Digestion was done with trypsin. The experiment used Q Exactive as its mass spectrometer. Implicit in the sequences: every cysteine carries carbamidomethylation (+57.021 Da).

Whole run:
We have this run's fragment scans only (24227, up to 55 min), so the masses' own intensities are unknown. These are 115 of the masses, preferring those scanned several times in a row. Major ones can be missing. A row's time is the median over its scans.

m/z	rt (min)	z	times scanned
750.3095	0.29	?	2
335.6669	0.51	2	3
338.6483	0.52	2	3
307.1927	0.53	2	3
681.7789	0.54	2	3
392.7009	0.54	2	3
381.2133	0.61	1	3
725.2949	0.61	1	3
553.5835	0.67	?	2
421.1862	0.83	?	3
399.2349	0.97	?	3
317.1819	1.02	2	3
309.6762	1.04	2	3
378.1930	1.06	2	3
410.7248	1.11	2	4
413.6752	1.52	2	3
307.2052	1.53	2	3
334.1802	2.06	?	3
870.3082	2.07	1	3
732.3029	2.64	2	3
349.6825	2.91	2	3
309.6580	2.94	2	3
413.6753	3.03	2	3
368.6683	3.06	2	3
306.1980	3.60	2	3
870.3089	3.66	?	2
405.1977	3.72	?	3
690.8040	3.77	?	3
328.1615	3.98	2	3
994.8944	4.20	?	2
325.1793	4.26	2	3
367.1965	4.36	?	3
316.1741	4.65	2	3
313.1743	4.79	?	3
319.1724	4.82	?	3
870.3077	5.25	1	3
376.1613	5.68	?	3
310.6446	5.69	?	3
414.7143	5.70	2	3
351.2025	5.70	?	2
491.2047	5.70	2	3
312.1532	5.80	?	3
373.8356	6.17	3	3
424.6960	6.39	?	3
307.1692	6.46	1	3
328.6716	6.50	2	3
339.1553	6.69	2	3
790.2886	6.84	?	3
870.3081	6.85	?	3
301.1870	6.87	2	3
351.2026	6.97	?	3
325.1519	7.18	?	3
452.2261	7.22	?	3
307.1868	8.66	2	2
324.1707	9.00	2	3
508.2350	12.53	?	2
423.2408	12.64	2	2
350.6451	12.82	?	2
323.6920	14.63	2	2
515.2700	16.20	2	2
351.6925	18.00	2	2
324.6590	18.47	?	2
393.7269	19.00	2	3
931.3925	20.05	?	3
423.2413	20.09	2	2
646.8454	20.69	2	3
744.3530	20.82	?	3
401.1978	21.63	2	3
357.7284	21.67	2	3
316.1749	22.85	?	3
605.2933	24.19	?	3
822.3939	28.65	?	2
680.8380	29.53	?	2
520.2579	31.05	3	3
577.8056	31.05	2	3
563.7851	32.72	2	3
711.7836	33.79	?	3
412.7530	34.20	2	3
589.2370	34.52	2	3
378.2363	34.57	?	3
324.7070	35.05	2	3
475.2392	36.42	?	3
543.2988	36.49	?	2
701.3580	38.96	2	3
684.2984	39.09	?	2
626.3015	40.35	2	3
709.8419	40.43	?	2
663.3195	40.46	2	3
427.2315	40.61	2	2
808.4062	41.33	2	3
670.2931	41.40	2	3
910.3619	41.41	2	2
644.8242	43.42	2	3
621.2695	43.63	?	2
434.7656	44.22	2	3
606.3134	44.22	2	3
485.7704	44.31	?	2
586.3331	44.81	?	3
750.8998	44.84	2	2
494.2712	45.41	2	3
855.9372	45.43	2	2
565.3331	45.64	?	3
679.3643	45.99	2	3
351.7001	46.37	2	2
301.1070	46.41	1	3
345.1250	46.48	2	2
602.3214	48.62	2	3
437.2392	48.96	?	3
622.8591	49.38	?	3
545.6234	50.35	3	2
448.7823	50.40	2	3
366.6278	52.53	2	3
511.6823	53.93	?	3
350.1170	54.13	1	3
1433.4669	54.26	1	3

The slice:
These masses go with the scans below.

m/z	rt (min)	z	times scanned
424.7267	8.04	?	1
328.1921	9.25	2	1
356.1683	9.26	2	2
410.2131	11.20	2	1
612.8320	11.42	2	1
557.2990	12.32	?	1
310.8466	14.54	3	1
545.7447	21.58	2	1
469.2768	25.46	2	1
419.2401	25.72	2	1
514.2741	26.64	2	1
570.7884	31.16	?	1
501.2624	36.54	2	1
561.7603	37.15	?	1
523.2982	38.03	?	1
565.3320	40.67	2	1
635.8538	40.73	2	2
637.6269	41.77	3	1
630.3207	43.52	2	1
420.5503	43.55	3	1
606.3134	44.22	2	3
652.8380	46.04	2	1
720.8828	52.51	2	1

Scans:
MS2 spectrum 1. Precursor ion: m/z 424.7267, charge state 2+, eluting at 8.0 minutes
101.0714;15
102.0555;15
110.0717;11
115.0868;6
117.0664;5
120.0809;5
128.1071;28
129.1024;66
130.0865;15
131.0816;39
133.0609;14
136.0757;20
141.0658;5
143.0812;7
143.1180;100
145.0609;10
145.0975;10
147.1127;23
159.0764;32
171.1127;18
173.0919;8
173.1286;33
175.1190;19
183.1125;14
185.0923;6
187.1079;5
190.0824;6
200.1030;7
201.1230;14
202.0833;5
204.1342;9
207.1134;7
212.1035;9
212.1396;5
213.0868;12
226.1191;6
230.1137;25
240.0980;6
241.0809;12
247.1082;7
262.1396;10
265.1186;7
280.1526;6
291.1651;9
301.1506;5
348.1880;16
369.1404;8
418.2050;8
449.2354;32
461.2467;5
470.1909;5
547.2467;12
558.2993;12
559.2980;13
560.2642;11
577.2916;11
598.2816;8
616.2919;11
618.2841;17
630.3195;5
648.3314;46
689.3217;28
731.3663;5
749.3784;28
Candidates, best first:
#1 VTAQTGSGK, 0.99
Peak labels:
101.0714 imm Q
129.1024 y1-H2O
130.0865 y1-NH3
147.1127 y1
173.1286 a2
183.1125 b2-H2O
187.1079 y2-NH3
201.1230 b2
202.0833 GSG internal
204.1342 y2
291.1651 y3
301.1506 TAQ internal
348.1880 y4
449.2354 y5
560.2642 y6-NH3
577.2916 y6
630.3195 y7-H2O
648.3314 y7
731.3663 y8-H2O
749.3784 y8

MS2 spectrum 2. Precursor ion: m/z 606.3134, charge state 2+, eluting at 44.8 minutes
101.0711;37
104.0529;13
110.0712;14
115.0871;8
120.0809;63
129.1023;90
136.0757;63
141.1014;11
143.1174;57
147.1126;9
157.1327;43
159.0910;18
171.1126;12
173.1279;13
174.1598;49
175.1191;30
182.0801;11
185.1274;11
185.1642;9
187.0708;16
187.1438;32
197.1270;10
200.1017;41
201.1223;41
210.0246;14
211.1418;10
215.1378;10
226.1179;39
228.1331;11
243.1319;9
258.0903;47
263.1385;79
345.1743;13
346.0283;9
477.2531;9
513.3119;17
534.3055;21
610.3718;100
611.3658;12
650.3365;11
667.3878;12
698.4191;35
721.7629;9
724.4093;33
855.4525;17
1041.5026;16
Candidates, best first:
#1 GLGEMNPPQLR, 0.99
Peak labels:
101.0711 imm Q
104.0529 imm M
143.1174 a2
171.1126 b2
175.1191 y1
228.1331 b3
513.3119 y4
610.3718 y5
724.4093 y6
855.4525 y7
1041.5026 y9

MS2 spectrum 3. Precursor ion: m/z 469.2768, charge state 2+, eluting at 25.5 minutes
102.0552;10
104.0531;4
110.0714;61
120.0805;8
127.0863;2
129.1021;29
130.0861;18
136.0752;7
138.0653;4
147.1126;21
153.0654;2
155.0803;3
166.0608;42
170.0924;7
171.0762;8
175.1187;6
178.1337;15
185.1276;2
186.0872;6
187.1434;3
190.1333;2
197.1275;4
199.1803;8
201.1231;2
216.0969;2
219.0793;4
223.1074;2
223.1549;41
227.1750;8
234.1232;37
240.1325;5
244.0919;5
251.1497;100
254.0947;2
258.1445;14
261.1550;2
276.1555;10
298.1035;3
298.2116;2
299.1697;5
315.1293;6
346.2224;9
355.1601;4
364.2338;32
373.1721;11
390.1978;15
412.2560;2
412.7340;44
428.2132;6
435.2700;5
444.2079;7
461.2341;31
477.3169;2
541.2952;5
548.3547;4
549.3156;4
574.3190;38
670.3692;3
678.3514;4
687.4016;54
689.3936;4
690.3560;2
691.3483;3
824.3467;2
Candidates, best first:
#1 LHLIANEK, 0.99
Peak labels:
102.0552 imm E
110.0714 imm H
129.1021 y1-H2O
130.0861 y1-NH3
147.1126 y1
185.1276 IA internal
186.0872 AN internal
199.1803 LI-CO internal
216.0969 NE-CO internal
223.1549 a2
227.1750 LI internal
244.0919 NE internal
251.1497 b2
258.1445 y2-H2O
276.1555 y2
298.2116 LIA internal
299.1697 IAN internal
315.1293 ANE internal
346.2224 b3-H2O
364.2338 b3
373.1721 y3-NH3
390.1978 y3
412.2560 LIAN internal
412.7340 y7^2
428.2132 IANE internal
435.2700 HLIA internal
444.2079 y4-NH3
461.2341 y4
477.3169 b4
548.3547 b5
574.3190 y5
670.3692 y6-NH3
687.4016 y6

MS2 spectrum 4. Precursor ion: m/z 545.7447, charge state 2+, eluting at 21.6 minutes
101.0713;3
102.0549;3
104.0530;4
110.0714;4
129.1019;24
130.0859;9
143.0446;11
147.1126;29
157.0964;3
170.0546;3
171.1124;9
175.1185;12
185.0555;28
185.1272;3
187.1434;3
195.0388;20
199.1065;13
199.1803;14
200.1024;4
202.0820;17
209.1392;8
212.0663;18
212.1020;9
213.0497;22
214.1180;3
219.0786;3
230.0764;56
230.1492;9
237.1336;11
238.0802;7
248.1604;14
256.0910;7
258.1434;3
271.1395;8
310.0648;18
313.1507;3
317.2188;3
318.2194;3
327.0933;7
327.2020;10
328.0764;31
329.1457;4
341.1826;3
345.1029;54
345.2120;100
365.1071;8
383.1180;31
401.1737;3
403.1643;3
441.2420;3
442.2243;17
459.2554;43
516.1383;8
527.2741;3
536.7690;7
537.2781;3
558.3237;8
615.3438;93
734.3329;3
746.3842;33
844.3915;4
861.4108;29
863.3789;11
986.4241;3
Candidates, best first:
#1 DNDMGVNPTK, 0.99
Peak labels:
104.0530 imm M
129.1019 y1-H2O
130.0859 y1-NH3
147.1126 y1
157.0964 GV internal
171.1124 PT-CO internal
199.1065 PT internal
202.0820 a2
212.0663 b2-H2O
212.1020 NP internal
213.0497 b2-NH3
214.1180 VN internal
230.0764 b2
230.1492 y2-H2O
248.1604 y2
271.1395 GVN internal
313.1507 NPT internal
327.0933 b3-H2O
327.2020 y3-H2O
328.0764 b3-NH3
345.1029 b3
345.2120 y3
403.1643 DMGV internal
441.2420 y4-H2O
442.2243 y4-NH3
459.2554 y4
516.1383 b5-NH3
558.3237 y5
615.3438 y6
746.3842 y7
844.3915 y8-NH3
861.4108 y8

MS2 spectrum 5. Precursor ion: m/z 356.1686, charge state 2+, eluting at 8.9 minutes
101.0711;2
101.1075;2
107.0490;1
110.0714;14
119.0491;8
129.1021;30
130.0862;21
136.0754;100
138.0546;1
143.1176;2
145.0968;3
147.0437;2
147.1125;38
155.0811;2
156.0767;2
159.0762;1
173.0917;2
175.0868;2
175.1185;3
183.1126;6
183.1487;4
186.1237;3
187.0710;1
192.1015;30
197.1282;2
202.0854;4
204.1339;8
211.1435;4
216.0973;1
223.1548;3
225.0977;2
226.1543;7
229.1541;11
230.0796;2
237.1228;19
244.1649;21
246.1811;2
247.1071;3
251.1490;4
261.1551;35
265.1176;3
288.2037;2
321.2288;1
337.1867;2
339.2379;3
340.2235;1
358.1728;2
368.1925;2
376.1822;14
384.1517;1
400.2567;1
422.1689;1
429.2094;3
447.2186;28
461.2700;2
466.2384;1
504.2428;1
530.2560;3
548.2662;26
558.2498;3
Candidates, best first:
#1 YTADGGK, 0.99
Peak labels:
101.1075 imm K
129.1021 y1-H2O
130.0862 y1-NH3
136.0754 imm Y
145.0968 TA-CO internal
147.1125 y1
155.0811 TA-H2O internal
159.0762 AD-CO internal
173.0917 TA internal
186.1237 y2-H2O
187.0710 AD internal
204.1339 y2
237.1228 a2
247.1071 b2-H2O
261.1551 y3
265.1176 b2
358.1728 y4-H2O
376.1822 y4
429.2094 y5-H2O
447.2186 y5
530.2560 y6-H2O
548.2662 y6

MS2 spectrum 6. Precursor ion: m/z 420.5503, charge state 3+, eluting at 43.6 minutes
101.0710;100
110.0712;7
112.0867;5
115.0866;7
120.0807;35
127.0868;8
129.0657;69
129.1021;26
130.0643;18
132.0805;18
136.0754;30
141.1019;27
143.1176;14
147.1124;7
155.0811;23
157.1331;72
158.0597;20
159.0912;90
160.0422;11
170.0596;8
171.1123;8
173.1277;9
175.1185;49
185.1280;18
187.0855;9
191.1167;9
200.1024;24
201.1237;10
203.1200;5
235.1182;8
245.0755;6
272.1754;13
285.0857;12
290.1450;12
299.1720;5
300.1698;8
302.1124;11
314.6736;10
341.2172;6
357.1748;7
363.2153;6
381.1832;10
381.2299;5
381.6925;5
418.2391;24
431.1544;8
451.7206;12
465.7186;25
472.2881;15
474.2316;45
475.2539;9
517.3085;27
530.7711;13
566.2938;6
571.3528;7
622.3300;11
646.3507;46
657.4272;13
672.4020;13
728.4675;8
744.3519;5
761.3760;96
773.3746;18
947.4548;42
Candidates, best first:
#1 GAALWDEVKDR, 0.99
Peak labels:
101.0710 a2
112.0867 imm R-NH3
129.0657 b2
157.1331 AL-CO internal
159.0912 imm W
175.1185 y1
185.1280 AL internal
200.1024 b3
245.0755 DE internal
272.1754 LW-CO internal
290.1450 y2
300.1698 LW internal
302.1124 WD internal
314.6736 y5-H2O^2
418.2391 y3
431.1544 WDE internal
465.7186 y7-NH3^2
474.2316 y7^2
517.3085 y4
530.7711 y8^2
566.2938 y9^2
646.3507 y5
744.3519 y6-NH3
761.3760 y6
947.4548 y7

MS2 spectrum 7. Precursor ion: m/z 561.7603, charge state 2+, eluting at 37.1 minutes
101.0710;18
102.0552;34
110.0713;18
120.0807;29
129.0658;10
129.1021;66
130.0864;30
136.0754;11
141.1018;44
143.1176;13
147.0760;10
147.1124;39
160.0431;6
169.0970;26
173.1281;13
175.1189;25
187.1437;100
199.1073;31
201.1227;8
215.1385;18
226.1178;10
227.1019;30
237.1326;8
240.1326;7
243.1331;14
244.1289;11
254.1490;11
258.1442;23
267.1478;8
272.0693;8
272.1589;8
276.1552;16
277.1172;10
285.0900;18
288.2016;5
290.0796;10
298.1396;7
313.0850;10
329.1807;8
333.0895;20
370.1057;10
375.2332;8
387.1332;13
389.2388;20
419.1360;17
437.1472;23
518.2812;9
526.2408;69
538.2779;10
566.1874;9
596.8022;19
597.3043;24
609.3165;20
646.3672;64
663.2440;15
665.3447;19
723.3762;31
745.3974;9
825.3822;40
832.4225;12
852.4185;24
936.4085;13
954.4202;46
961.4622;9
Candidates, best first:
#1 APECFEIEK, 0.99
Peak labels:
102.0552 imm E
120.0807 imm F
129.1021 y1-H2O
130.0864 y1-NH3
141.1018 a2
147.1124 y1
169.0970 b2
258.1442 y2-H2O
276.1552 y2
298.1396 b3
387.1332 PEC internal
389.2388 y3
419.1360 ECF-H2O internal
437.1472 ECF internal
518.2812 y4
526.2408 y8^2
566.1874 ECFE internal
663.2440 PECFE internal
665.3447 y5
825.3822 y6
936.4085 y7-H2O
954.4202 y7

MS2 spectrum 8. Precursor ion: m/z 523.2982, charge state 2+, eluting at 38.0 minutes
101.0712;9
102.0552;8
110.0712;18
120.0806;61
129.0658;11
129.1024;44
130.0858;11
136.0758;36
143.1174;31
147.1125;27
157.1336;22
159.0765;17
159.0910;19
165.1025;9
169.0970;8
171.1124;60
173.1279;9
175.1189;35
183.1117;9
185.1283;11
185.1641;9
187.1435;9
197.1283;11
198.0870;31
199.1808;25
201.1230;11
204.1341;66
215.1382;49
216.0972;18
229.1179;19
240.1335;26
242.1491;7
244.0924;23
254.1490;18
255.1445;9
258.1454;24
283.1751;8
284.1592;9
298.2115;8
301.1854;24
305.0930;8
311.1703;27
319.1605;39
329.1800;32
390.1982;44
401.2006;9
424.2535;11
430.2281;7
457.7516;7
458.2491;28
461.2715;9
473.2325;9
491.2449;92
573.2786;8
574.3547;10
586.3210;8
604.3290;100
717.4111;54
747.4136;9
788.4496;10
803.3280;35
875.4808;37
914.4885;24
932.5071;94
Candidates, best first:
#1 IGSALLTADGK, 0.99
Peak labels:
129.1024 y1-H2O
130.0858 y1-NH3
143.1174 a2
147.1125 y1
157.1336 AL-CO internal
159.0765 SA internal
171.1124 b2
185.1283 AL internal
187.1435 LT-CO internal
197.1283 LT-H2O internal
198.0870 GSA-H2O internal
204.1341 y2
215.1382 LT internal
216.0972 GSA internal
240.1335 b3-H2O
244.0924 ADG internal
258.1454 b3
298.2115 ALL internal
301.1854 a4
311.1703 b4-H2O
319.1605 y3
329.1800 b4
390.1982 y4
401.2006 LTAD internal
424.2535 b5-H2O
457.7516 y10-H2O^2
473.2325 y5-H2O
491.2449 y5
586.3210 y6-H2O
604.3290 y6
717.4111 y7
788.4496 y8
875.4808 y9
914.4885 y10-H2O
932.5071 y10

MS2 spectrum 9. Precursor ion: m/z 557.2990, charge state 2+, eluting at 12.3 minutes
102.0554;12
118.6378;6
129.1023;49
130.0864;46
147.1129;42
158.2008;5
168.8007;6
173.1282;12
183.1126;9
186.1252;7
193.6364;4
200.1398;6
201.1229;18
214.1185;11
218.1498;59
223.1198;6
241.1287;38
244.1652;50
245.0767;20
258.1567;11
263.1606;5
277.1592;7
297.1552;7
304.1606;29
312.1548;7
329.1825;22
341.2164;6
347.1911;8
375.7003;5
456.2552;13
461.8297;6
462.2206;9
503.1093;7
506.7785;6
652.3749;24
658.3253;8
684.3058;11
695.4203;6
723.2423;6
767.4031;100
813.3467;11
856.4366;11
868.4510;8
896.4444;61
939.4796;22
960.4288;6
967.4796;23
Candidates, best first:
#1 TRPTPVDEAK, 0.99
Peak labels:
102.0554 imm E
129.1023 y1-H2O
130.0864 y1-NH3
147.1129 y1
200.1398 y2-H2O
201.1229 y2-NH3
218.1498 y2
241.1287 b2-NH3
245.0767 DE internal
258.1567 b2
277.1592 b5^2
312.1548 PVD internal
329.1825 y3-H2O
347.1911 y3
456.2552 b4
462.2206 y4
506.7785 y9^2
652.3749 b6
767.4031 b7
856.4366 y8
868.4510 a8
896.4444 b8
967.4796 b9

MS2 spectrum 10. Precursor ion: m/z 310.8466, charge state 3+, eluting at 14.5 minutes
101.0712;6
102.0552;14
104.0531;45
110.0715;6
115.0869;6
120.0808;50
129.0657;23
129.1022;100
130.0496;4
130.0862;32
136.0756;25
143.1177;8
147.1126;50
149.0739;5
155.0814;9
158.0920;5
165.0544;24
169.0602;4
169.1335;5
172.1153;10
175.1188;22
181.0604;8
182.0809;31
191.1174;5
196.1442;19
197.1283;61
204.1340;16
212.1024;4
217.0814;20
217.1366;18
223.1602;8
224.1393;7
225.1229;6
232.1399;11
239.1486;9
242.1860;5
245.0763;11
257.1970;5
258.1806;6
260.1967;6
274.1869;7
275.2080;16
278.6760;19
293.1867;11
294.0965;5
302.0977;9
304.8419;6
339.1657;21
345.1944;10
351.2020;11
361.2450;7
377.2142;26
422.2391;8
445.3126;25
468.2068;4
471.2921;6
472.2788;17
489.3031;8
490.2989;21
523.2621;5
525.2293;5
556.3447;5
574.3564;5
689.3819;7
Candidates, best first:
#1 QIDEGLKK, 0.99
Peak labels:
101.0712 a1
102.0552 imm E
129.1022 y1-H2O
130.0862 y1-NH3
147.1126 y1
223.1602 y4^2
224.1393 b2-H2O
225.1229 b2-NH3
257.1970 y2-H2O
258.1806 y2-NH3
275.2080 y2
278.6760 y5-H2O^2
302.0977 DEG internal
304.8419 precursor-H2O^3
339.1657 b3-H2O
345.1944 y6^2
445.3126 y4
468.2068 b4-H2O
525.2293 b5-H2O
556.3447 y5-H2O
574.3564 y5
689.3819 y6

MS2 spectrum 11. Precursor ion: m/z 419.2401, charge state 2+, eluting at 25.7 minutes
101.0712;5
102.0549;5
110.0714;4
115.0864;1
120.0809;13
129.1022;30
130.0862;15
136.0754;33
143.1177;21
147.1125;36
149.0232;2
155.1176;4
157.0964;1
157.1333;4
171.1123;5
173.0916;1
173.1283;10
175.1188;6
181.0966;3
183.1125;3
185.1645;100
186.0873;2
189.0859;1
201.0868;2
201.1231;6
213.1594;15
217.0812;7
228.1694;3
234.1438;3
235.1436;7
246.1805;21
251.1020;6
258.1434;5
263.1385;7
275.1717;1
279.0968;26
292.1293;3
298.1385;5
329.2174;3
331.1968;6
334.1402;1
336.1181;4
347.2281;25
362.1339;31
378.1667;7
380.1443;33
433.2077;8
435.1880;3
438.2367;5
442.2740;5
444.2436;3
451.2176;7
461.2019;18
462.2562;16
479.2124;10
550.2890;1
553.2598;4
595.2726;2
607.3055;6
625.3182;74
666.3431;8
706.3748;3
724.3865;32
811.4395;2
Candidates, best first:
#1 IVYDTVK, 0.99
Peak labels:
129.1022 y1-H2O
130.0862 y1-NH3
136.0754 imm Y
147.1125 y1
173.1283 TV-CO internal
183.1125 TV-H2O internal
185.1645 a2
189.0859 DT-CO internal
201.1231 TV internal
213.1594 b2
217.0812 DT internal
228.1694 y2-H2O
235.1436 VY-CO internal
246.1805 y2
251.1020 YD-CO internal
263.1385 VY internal
279.0968 YD internal
329.2174 y3-H2O
347.2281 y3
362.1339 YDT-H2O internal
378.1667 VYD internal
380.1443 YDT internal
444.2436 y4-H2O
462.2562 y4
479.2124 VYDT internal
607.3055 y5-H2O
625.3182 y5
706.3748 y6-H2O
724.3865 y6

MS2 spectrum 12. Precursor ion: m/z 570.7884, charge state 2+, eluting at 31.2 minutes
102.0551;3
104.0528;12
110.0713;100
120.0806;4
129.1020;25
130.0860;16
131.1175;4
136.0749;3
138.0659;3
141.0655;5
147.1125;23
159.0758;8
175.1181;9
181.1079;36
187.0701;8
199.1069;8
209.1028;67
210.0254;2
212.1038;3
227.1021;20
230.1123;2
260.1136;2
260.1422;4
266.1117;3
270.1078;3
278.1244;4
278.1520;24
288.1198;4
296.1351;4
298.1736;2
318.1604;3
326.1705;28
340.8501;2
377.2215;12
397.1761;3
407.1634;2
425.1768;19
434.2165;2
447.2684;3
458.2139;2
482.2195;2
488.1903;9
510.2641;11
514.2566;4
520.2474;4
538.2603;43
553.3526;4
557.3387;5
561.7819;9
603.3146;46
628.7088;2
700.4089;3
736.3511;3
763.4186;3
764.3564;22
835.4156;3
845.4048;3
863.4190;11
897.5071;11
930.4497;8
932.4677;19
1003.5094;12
Candidates, best first:
#1 HASEIPEVMK, 0.99
Peak labels:
102.0551 imm E
104.0528 imm M
110.0713 imm H
129.1020 y1-H2O
130.0860 y1-NH3
141.0655 AS-H2O internal
147.1125 y1
159.0758 AS internal
181.1079 a2
199.1069 PE-CO internal
209.1028 b2
227.1021 PE internal
260.1422 y2-H2O
270.1078 ASE-H2O internal
278.1244 b3-H2O
278.1520 y2
288.1198 ASE internal
296.1351 b3
318.1604 b6^2
326.1705 PEV internal
377.2215 y3
407.1634 b4-H2O
425.1768 b4
510.2641 a5
520.2474 b5-H2O
538.2603 b5
561.7819 precursor-H2O^2
603.3146 y5
764.3564 b7
845.4048 b8-H2O
863.4190 b8
932.4677 y8
1003.5094 y9

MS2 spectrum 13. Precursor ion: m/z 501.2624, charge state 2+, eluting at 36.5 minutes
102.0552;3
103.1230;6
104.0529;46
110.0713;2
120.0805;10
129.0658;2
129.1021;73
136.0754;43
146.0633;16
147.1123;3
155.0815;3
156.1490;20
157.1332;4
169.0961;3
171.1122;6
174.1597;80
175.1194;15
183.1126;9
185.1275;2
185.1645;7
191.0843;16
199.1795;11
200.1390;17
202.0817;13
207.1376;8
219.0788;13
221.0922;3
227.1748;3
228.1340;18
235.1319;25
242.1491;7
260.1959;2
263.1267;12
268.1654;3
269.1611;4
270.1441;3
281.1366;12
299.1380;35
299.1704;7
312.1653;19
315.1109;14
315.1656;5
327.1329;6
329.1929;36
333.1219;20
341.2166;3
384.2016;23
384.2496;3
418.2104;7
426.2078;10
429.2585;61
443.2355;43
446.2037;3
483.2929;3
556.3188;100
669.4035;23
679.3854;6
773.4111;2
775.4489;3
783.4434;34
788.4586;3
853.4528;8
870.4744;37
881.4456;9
Candidates, best first:
#1 MSNILNPGR, 0.99
Peak labels:
104.0529 imm M
155.0815 PG internal
175.1194 y1
191.0843 a2
199.1795 IL-CO internal
200.1390 NI-CO internal
202.0817 SN internal
219.0788 b2
227.1748 IL internal
228.1340 NI internal
312.1653 y3-NH3
315.1109 b3-H2O
315.1656 SNI internal
329.1929 y3
333.1219 b3
341.2166 NIL internal
418.2104 a4
426.2078 y4-NH3
443.2355 y4
446.2037 b4
556.3188 y5
669.4035 y6
783.4434 y7
853.4528 y8-NH3
870.4744 y8

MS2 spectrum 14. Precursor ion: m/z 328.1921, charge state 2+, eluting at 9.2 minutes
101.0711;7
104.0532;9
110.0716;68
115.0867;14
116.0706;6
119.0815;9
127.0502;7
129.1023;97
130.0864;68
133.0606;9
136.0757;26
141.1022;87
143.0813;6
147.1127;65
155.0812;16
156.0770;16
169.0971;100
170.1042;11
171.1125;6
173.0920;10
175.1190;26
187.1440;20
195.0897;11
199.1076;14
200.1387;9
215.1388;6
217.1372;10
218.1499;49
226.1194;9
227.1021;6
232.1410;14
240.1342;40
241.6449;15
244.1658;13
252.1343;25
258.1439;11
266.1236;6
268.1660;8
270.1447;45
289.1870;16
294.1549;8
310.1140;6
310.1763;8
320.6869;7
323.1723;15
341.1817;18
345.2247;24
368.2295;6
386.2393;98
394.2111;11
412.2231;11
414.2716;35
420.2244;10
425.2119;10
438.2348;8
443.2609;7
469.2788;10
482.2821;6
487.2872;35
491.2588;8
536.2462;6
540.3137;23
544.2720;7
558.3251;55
Candidates, best first:
#1 PTAAPAK, 0.35
#2 TPAAPAK, 0.05
Peak labels, assuming the first:
129.1023 y1-H2O
130.0864 y1-NH3
147.1127 y1
171.1125 a2
199.1076 b2
200.1387 y2-H2O
218.1499 y2
240.1342 AAP internal
252.1343 b3-H2O
270.1447 b3
323.1723 b4-H2O
341.1817 b4
368.2295 y4-H2O
386.2393 y4
420.2244 b5-H2O
438.2348 b5
491.2588 b6-H2O
540.3137 y6-H2O
558.3251 y6

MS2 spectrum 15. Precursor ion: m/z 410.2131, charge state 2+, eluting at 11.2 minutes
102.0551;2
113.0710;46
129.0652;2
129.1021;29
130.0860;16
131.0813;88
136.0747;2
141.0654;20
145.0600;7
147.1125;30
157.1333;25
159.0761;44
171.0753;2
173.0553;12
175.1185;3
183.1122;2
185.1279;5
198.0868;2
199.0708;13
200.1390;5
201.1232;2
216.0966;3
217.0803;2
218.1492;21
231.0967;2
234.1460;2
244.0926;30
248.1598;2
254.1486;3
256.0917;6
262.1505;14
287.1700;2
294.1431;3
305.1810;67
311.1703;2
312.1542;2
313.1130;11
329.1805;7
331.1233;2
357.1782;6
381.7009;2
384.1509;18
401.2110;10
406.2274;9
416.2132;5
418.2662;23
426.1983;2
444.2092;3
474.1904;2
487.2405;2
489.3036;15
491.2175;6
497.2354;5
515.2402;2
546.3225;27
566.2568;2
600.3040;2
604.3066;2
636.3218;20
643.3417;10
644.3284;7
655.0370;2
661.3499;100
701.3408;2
Candidates, best first:
#1 QDSLASAK, 0.98
Peak labels:
129.1021 y1-H2O
130.0860 y1-NH3
147.1125 y1
200.1390 y2-H2O
201.1232 y2-NH3
216.0966 a2
218.1492 y2
244.0926 b2
287.1700 y3-H2O
305.1810 y3
313.1130 b3-H2O
331.1233 b3
401.2110 precursor-H2O^2
416.2132 a4
426.1983 b4-H2O
444.2092 b4
489.3036 y5
497.2354 b5-H2O
515.2402 b5

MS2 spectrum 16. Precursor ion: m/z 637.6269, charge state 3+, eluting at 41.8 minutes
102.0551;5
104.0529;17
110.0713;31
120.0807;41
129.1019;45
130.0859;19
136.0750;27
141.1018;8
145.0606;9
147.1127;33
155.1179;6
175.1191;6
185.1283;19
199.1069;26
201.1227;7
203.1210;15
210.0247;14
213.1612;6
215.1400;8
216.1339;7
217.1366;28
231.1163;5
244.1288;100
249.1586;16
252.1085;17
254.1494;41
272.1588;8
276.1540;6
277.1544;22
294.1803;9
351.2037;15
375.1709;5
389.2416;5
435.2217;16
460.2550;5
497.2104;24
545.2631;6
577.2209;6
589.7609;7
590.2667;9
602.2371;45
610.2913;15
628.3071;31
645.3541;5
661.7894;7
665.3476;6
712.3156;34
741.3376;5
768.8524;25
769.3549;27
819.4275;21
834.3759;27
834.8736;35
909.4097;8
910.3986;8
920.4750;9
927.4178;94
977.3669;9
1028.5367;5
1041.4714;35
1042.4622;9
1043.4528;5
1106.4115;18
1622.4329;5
Candidates, best first:
#1 SGVMLTGSHNPSDYNGFK, 0.99
Peak labels:
104.0529 imm M
110.0713 imm H
120.0807 imm F
129.1019 y1-H2O
130.0859 y1-NH3
136.0750 imm Y
145.0606 b2
147.1127 y1
203.1210 VM-CO internal
215.1400 LT internal
216.1339 a3
231.1163 VM internal
244.1288 b3
252.1085 HN internal
254.1494 LTG-H2O internal
272.1588 LTG internal
277.1544 y2-NH3
294.1803 y2
351.2037 y3
375.1709 b4
577.2209 PSDYN internal
589.7609 y10^2
590.2667 y10^2 M+1
628.3071 y5
661.7894 y12^2
712.3156 y13^2
768.8524 y14^2
769.3549 y14^2 M+1
834.3759 y15^2
834.8736 y15^2 M+1
909.4097 y8-H2O
910.3986 y8-NH3
927.4178 y8
1041.4714 y9

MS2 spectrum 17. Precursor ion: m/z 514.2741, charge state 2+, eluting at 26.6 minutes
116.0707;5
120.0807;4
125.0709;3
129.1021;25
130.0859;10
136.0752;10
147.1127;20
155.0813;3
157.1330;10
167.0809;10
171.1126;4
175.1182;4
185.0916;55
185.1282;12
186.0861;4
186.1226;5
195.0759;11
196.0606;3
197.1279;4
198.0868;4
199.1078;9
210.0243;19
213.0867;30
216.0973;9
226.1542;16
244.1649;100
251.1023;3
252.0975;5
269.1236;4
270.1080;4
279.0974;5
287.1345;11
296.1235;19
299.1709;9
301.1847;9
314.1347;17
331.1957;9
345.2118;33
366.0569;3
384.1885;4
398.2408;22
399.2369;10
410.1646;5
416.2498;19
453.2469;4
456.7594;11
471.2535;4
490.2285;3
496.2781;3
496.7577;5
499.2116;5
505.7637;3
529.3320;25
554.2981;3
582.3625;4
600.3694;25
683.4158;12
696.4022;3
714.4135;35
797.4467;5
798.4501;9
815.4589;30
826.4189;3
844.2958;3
Candidates, best first:
#1 DPTNALATPK, 0.99
Peak labels:
129.1021 y1-H2O
130.0859 y1-NH3
147.1127 y1
157.1330 AL-CO internal
171.1126 PT-CO internal
185.0916 a2
185.1282 AL internal
186.0861 NA internal
195.0759 b2-H2O
198.0868 TN-H2O internal
199.1078 PT internal
213.0867 b2
216.0973 TN internal
226.1542 y2-H2O
244.1649 y2
269.1236 TNA-H2O internal
287.1345 TNA internal
296.1235 b3-H2O
299.1709 NAL internal
314.1347 b3
345.2118 y3
384.1885 PTNA internal
398.2408 y4-H2O
410.1646 b4-H2O
416.2498 y4
456.7594 y9^2
499.2116 b5
505.7637 precursor-NH3^2
529.3320 y5
582.3625 y6-H2O
600.3694 y6
696.4022 y7-H2O
714.4135 y7
797.4467 y8-H2O
815.4589 y8

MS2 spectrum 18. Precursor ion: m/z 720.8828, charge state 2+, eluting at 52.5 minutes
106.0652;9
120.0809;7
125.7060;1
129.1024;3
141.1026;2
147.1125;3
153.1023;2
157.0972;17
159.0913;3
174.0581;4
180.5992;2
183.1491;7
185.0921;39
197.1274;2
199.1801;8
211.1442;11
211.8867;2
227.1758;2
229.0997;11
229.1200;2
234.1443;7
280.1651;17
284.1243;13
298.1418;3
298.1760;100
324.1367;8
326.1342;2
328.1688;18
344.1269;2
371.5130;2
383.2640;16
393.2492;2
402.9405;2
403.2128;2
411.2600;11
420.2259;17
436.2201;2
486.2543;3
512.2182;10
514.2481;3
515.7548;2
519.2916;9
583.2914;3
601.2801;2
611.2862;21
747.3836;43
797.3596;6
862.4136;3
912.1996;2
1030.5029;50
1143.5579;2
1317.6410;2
Candidates, best first:
#1 SPLIPADPMVWSK, 0.99
Peak labels:
129.1024 y1-H2O
147.1125 y1
157.0972 a2
159.0913 imm W
183.1491 PL-CO internal
185.0921 b2
199.1801 LI-CO internal
211.1442 PL internal
227.1758 LI internal
229.0997 PM internal
234.1443 y2
280.1651 b3-H2O
284.1243 PAD internal
298.1760 b3
328.1688 PMV internal
344.1269 DPM internal
383.2640 a4
393.2492 b4-H2O
411.2600 b4
420.2259 y3
512.2182 PADPM internal
514.2481 PMVW internal
515.7548 y9^2
519.2916 y4
601.2801 PMVWS internal
611.2862 PADPMV internal
747.3836 y6
862.4136 y7
1030.5029 y9

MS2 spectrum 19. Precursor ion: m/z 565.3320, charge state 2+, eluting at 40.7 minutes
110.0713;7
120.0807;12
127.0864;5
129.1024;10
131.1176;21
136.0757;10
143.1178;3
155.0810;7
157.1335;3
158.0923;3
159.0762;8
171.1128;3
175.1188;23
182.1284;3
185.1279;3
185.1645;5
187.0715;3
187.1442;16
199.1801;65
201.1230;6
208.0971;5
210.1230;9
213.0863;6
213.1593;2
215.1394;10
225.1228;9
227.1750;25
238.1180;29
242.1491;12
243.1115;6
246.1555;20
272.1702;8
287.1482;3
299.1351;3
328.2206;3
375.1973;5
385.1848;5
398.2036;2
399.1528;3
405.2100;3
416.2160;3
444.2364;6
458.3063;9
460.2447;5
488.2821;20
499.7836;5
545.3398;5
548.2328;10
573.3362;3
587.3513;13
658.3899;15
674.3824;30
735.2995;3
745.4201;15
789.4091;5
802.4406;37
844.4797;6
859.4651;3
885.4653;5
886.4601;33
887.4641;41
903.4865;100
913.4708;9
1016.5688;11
Candidates, best first:
#1 ILTGSAVIEAR, 0.99
Peak labels:
143.1178 AV-CO internal
158.0923 y1-NH3
159.0762 TG internal
171.1128 AV internal
175.1188 y1
185.1645 VI-CO internal
187.1442 LT-CO internal
199.1801 a2
213.1593 VI internal
215.1394 LT internal
227.1750 b2
246.1555 y2
328.2206 b3
375.1973 y3
488.2821 y4
499.7836 y10-H2O^2
587.3513 y5
658.3899 y6
745.4201 y7
802.4406 y8
886.4601 y9-NH3
903.4865 y9
1016.5688 y10

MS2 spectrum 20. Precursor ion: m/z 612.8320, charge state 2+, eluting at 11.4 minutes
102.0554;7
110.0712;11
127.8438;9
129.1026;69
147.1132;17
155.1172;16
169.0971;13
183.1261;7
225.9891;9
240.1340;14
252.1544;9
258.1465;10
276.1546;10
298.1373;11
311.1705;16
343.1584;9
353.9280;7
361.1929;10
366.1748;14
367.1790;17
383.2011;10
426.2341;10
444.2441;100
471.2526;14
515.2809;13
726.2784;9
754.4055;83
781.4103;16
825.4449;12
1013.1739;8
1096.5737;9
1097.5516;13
Candidates, best first: unknown

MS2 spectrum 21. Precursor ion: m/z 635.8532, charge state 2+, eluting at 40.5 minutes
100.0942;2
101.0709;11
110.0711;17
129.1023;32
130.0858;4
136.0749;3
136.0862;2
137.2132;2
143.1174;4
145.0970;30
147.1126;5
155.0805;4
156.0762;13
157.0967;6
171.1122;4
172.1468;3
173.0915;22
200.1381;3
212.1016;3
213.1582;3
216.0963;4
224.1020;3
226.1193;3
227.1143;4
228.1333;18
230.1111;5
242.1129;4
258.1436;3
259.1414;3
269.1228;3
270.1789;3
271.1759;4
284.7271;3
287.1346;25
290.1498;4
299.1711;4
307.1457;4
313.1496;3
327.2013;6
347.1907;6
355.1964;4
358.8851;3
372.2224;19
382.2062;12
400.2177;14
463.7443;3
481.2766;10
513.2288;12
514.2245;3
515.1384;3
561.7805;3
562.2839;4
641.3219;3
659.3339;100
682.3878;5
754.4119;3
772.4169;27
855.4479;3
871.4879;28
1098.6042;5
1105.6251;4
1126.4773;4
Candidates, best first:
#1 TAGGIVLPGSAAEK, 0.99
Peak labels:
129.1023 y1-H2O
130.0858 y1-NH3
143.1174 GI-CO internal
145.0970 a2
147.1126 y1
155.0805 b2-H2O
171.1122 GI internal
173.0915 b2
212.1016 b3-H2O
213.1582 IV internal
216.0963 GSA internal
224.1020 PGS-H2O internal
228.1333 GGI internal
230.1111 b3
242.1129 PGS internal
258.1436 y2-H2O
259.1414 a4
269.1228 b4-H2O
270.1789 GIV internal
287.1346 b4
299.1711 AGGI internal
313.1496 PGSA internal
327.2013 GGIV internal
347.1907 y3
355.1964 LPGS internal
372.2224 a5
382.2062 b5-H2O
400.2177 b5
481.2766 b6-H2O
513.2288 PGSAAE internal
562.2839 y6
641.3219 y7-H2O
659.3339 y7
754.4119 y8-H2O
772.4169 y8
871.4879 y9
1098.6042 y12

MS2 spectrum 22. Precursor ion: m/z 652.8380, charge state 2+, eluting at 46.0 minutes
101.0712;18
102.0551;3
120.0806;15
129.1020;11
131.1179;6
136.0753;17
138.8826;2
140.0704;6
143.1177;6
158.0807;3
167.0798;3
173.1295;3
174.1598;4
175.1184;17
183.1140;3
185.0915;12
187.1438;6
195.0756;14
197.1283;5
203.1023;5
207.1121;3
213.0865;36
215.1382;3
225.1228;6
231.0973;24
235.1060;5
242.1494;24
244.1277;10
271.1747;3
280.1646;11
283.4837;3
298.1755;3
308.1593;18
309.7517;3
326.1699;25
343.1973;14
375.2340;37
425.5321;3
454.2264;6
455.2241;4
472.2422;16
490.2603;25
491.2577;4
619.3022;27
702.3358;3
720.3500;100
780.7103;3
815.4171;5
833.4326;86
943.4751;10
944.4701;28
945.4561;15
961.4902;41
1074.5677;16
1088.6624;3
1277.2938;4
Candidates, best first:
#1 ETLQLTEDSLR, 0.99
Peak labels:
101.0712 imm Q
102.0551 a1
175.1184 y1
187.1438 TL-CO internal
197.1283 TL-H2O internal
203.1023 a2
213.0865 b2-H2O
215.1382 TL internal
231.0973 b2
242.1494 LQ internal
271.1747 y2-NH3
326.1699 b3-H2O
343.1973 TLQ internal
375.2340 y3
454.2264 b4-H2O
472.2422 b4
490.2603 y4
619.3022 y5
702.3358 y6-H2O
720.3500 y6
815.4171 b7
833.4326 y7
943.4751 y8-H2O
944.4701 y8-NH3
961.4902 y8
1074.5677 y9

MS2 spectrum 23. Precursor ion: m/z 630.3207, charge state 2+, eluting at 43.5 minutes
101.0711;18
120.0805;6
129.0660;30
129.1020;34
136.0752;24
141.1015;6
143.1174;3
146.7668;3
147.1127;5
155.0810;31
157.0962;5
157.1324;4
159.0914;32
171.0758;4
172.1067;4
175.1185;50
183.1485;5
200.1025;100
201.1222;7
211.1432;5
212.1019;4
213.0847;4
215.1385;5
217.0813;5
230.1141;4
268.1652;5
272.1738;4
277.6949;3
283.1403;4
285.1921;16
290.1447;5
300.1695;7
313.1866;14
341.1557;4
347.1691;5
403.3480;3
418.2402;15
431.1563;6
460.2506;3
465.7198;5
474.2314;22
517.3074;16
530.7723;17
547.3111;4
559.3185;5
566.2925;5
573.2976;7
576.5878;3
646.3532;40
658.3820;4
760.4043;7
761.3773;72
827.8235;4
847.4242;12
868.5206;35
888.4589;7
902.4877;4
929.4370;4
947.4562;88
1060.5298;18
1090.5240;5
The same neutral mass as scan 6, at another charge and at about the same time. Shared peaks include that scan's y3, y4, y5, y6, y7, y7^2, y8^2 and y9^2.
Candidates, best first:
#1 GAALWDEVKDR, 0.99
Peak labels:
101.0711 a2
129.0660 b2
159.0914 imm W
172.1067 a3
175.1185 y1
200.1025 b3
272.1738 LW-CO internal
285.1921 a4
290.1447 y2
300.1695 LW internal
313.1866 b4
418.2402 y3
431.1563 WDE internal
465.7198 y7-NH3^2
474.2314 y7^2
517.3074 y4
530.7723 y8^2
566.2925 y9^2
646.3532 y5
761.3773 y6
929.4370 y7-H2O
947.4562 y7

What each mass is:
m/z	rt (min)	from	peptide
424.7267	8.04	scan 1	VTAQTGSGK
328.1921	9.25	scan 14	PTAAPAK (only a guess)
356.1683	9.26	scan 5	YTADGGK
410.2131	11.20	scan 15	QDSLASAK
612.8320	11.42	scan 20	unknown
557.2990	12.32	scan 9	TRPTPVDEAK
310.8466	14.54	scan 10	QIDEGLKK
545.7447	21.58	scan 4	DNDMGVNPTK
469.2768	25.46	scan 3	LHLIANEK
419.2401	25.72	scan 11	IVYDTVK
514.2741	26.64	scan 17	DPTNALATPK
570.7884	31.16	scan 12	HASEIPEVMK
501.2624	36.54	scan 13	MSNILNPGR
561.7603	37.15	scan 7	APECFEIEK
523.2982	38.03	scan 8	IGSALLTADGK
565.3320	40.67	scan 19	ILTGSAVIEAR
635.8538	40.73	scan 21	TAGGIVLPGSAAEK
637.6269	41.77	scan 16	SGVMLTGSHNPSDYNGFK
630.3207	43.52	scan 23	GAALWDEVKDR
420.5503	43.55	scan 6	GAALWDEVKDR
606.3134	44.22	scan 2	GLGEMNPPQLR
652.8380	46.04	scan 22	ETLQLTEDSLR
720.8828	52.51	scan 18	SPLIPADPMVWSK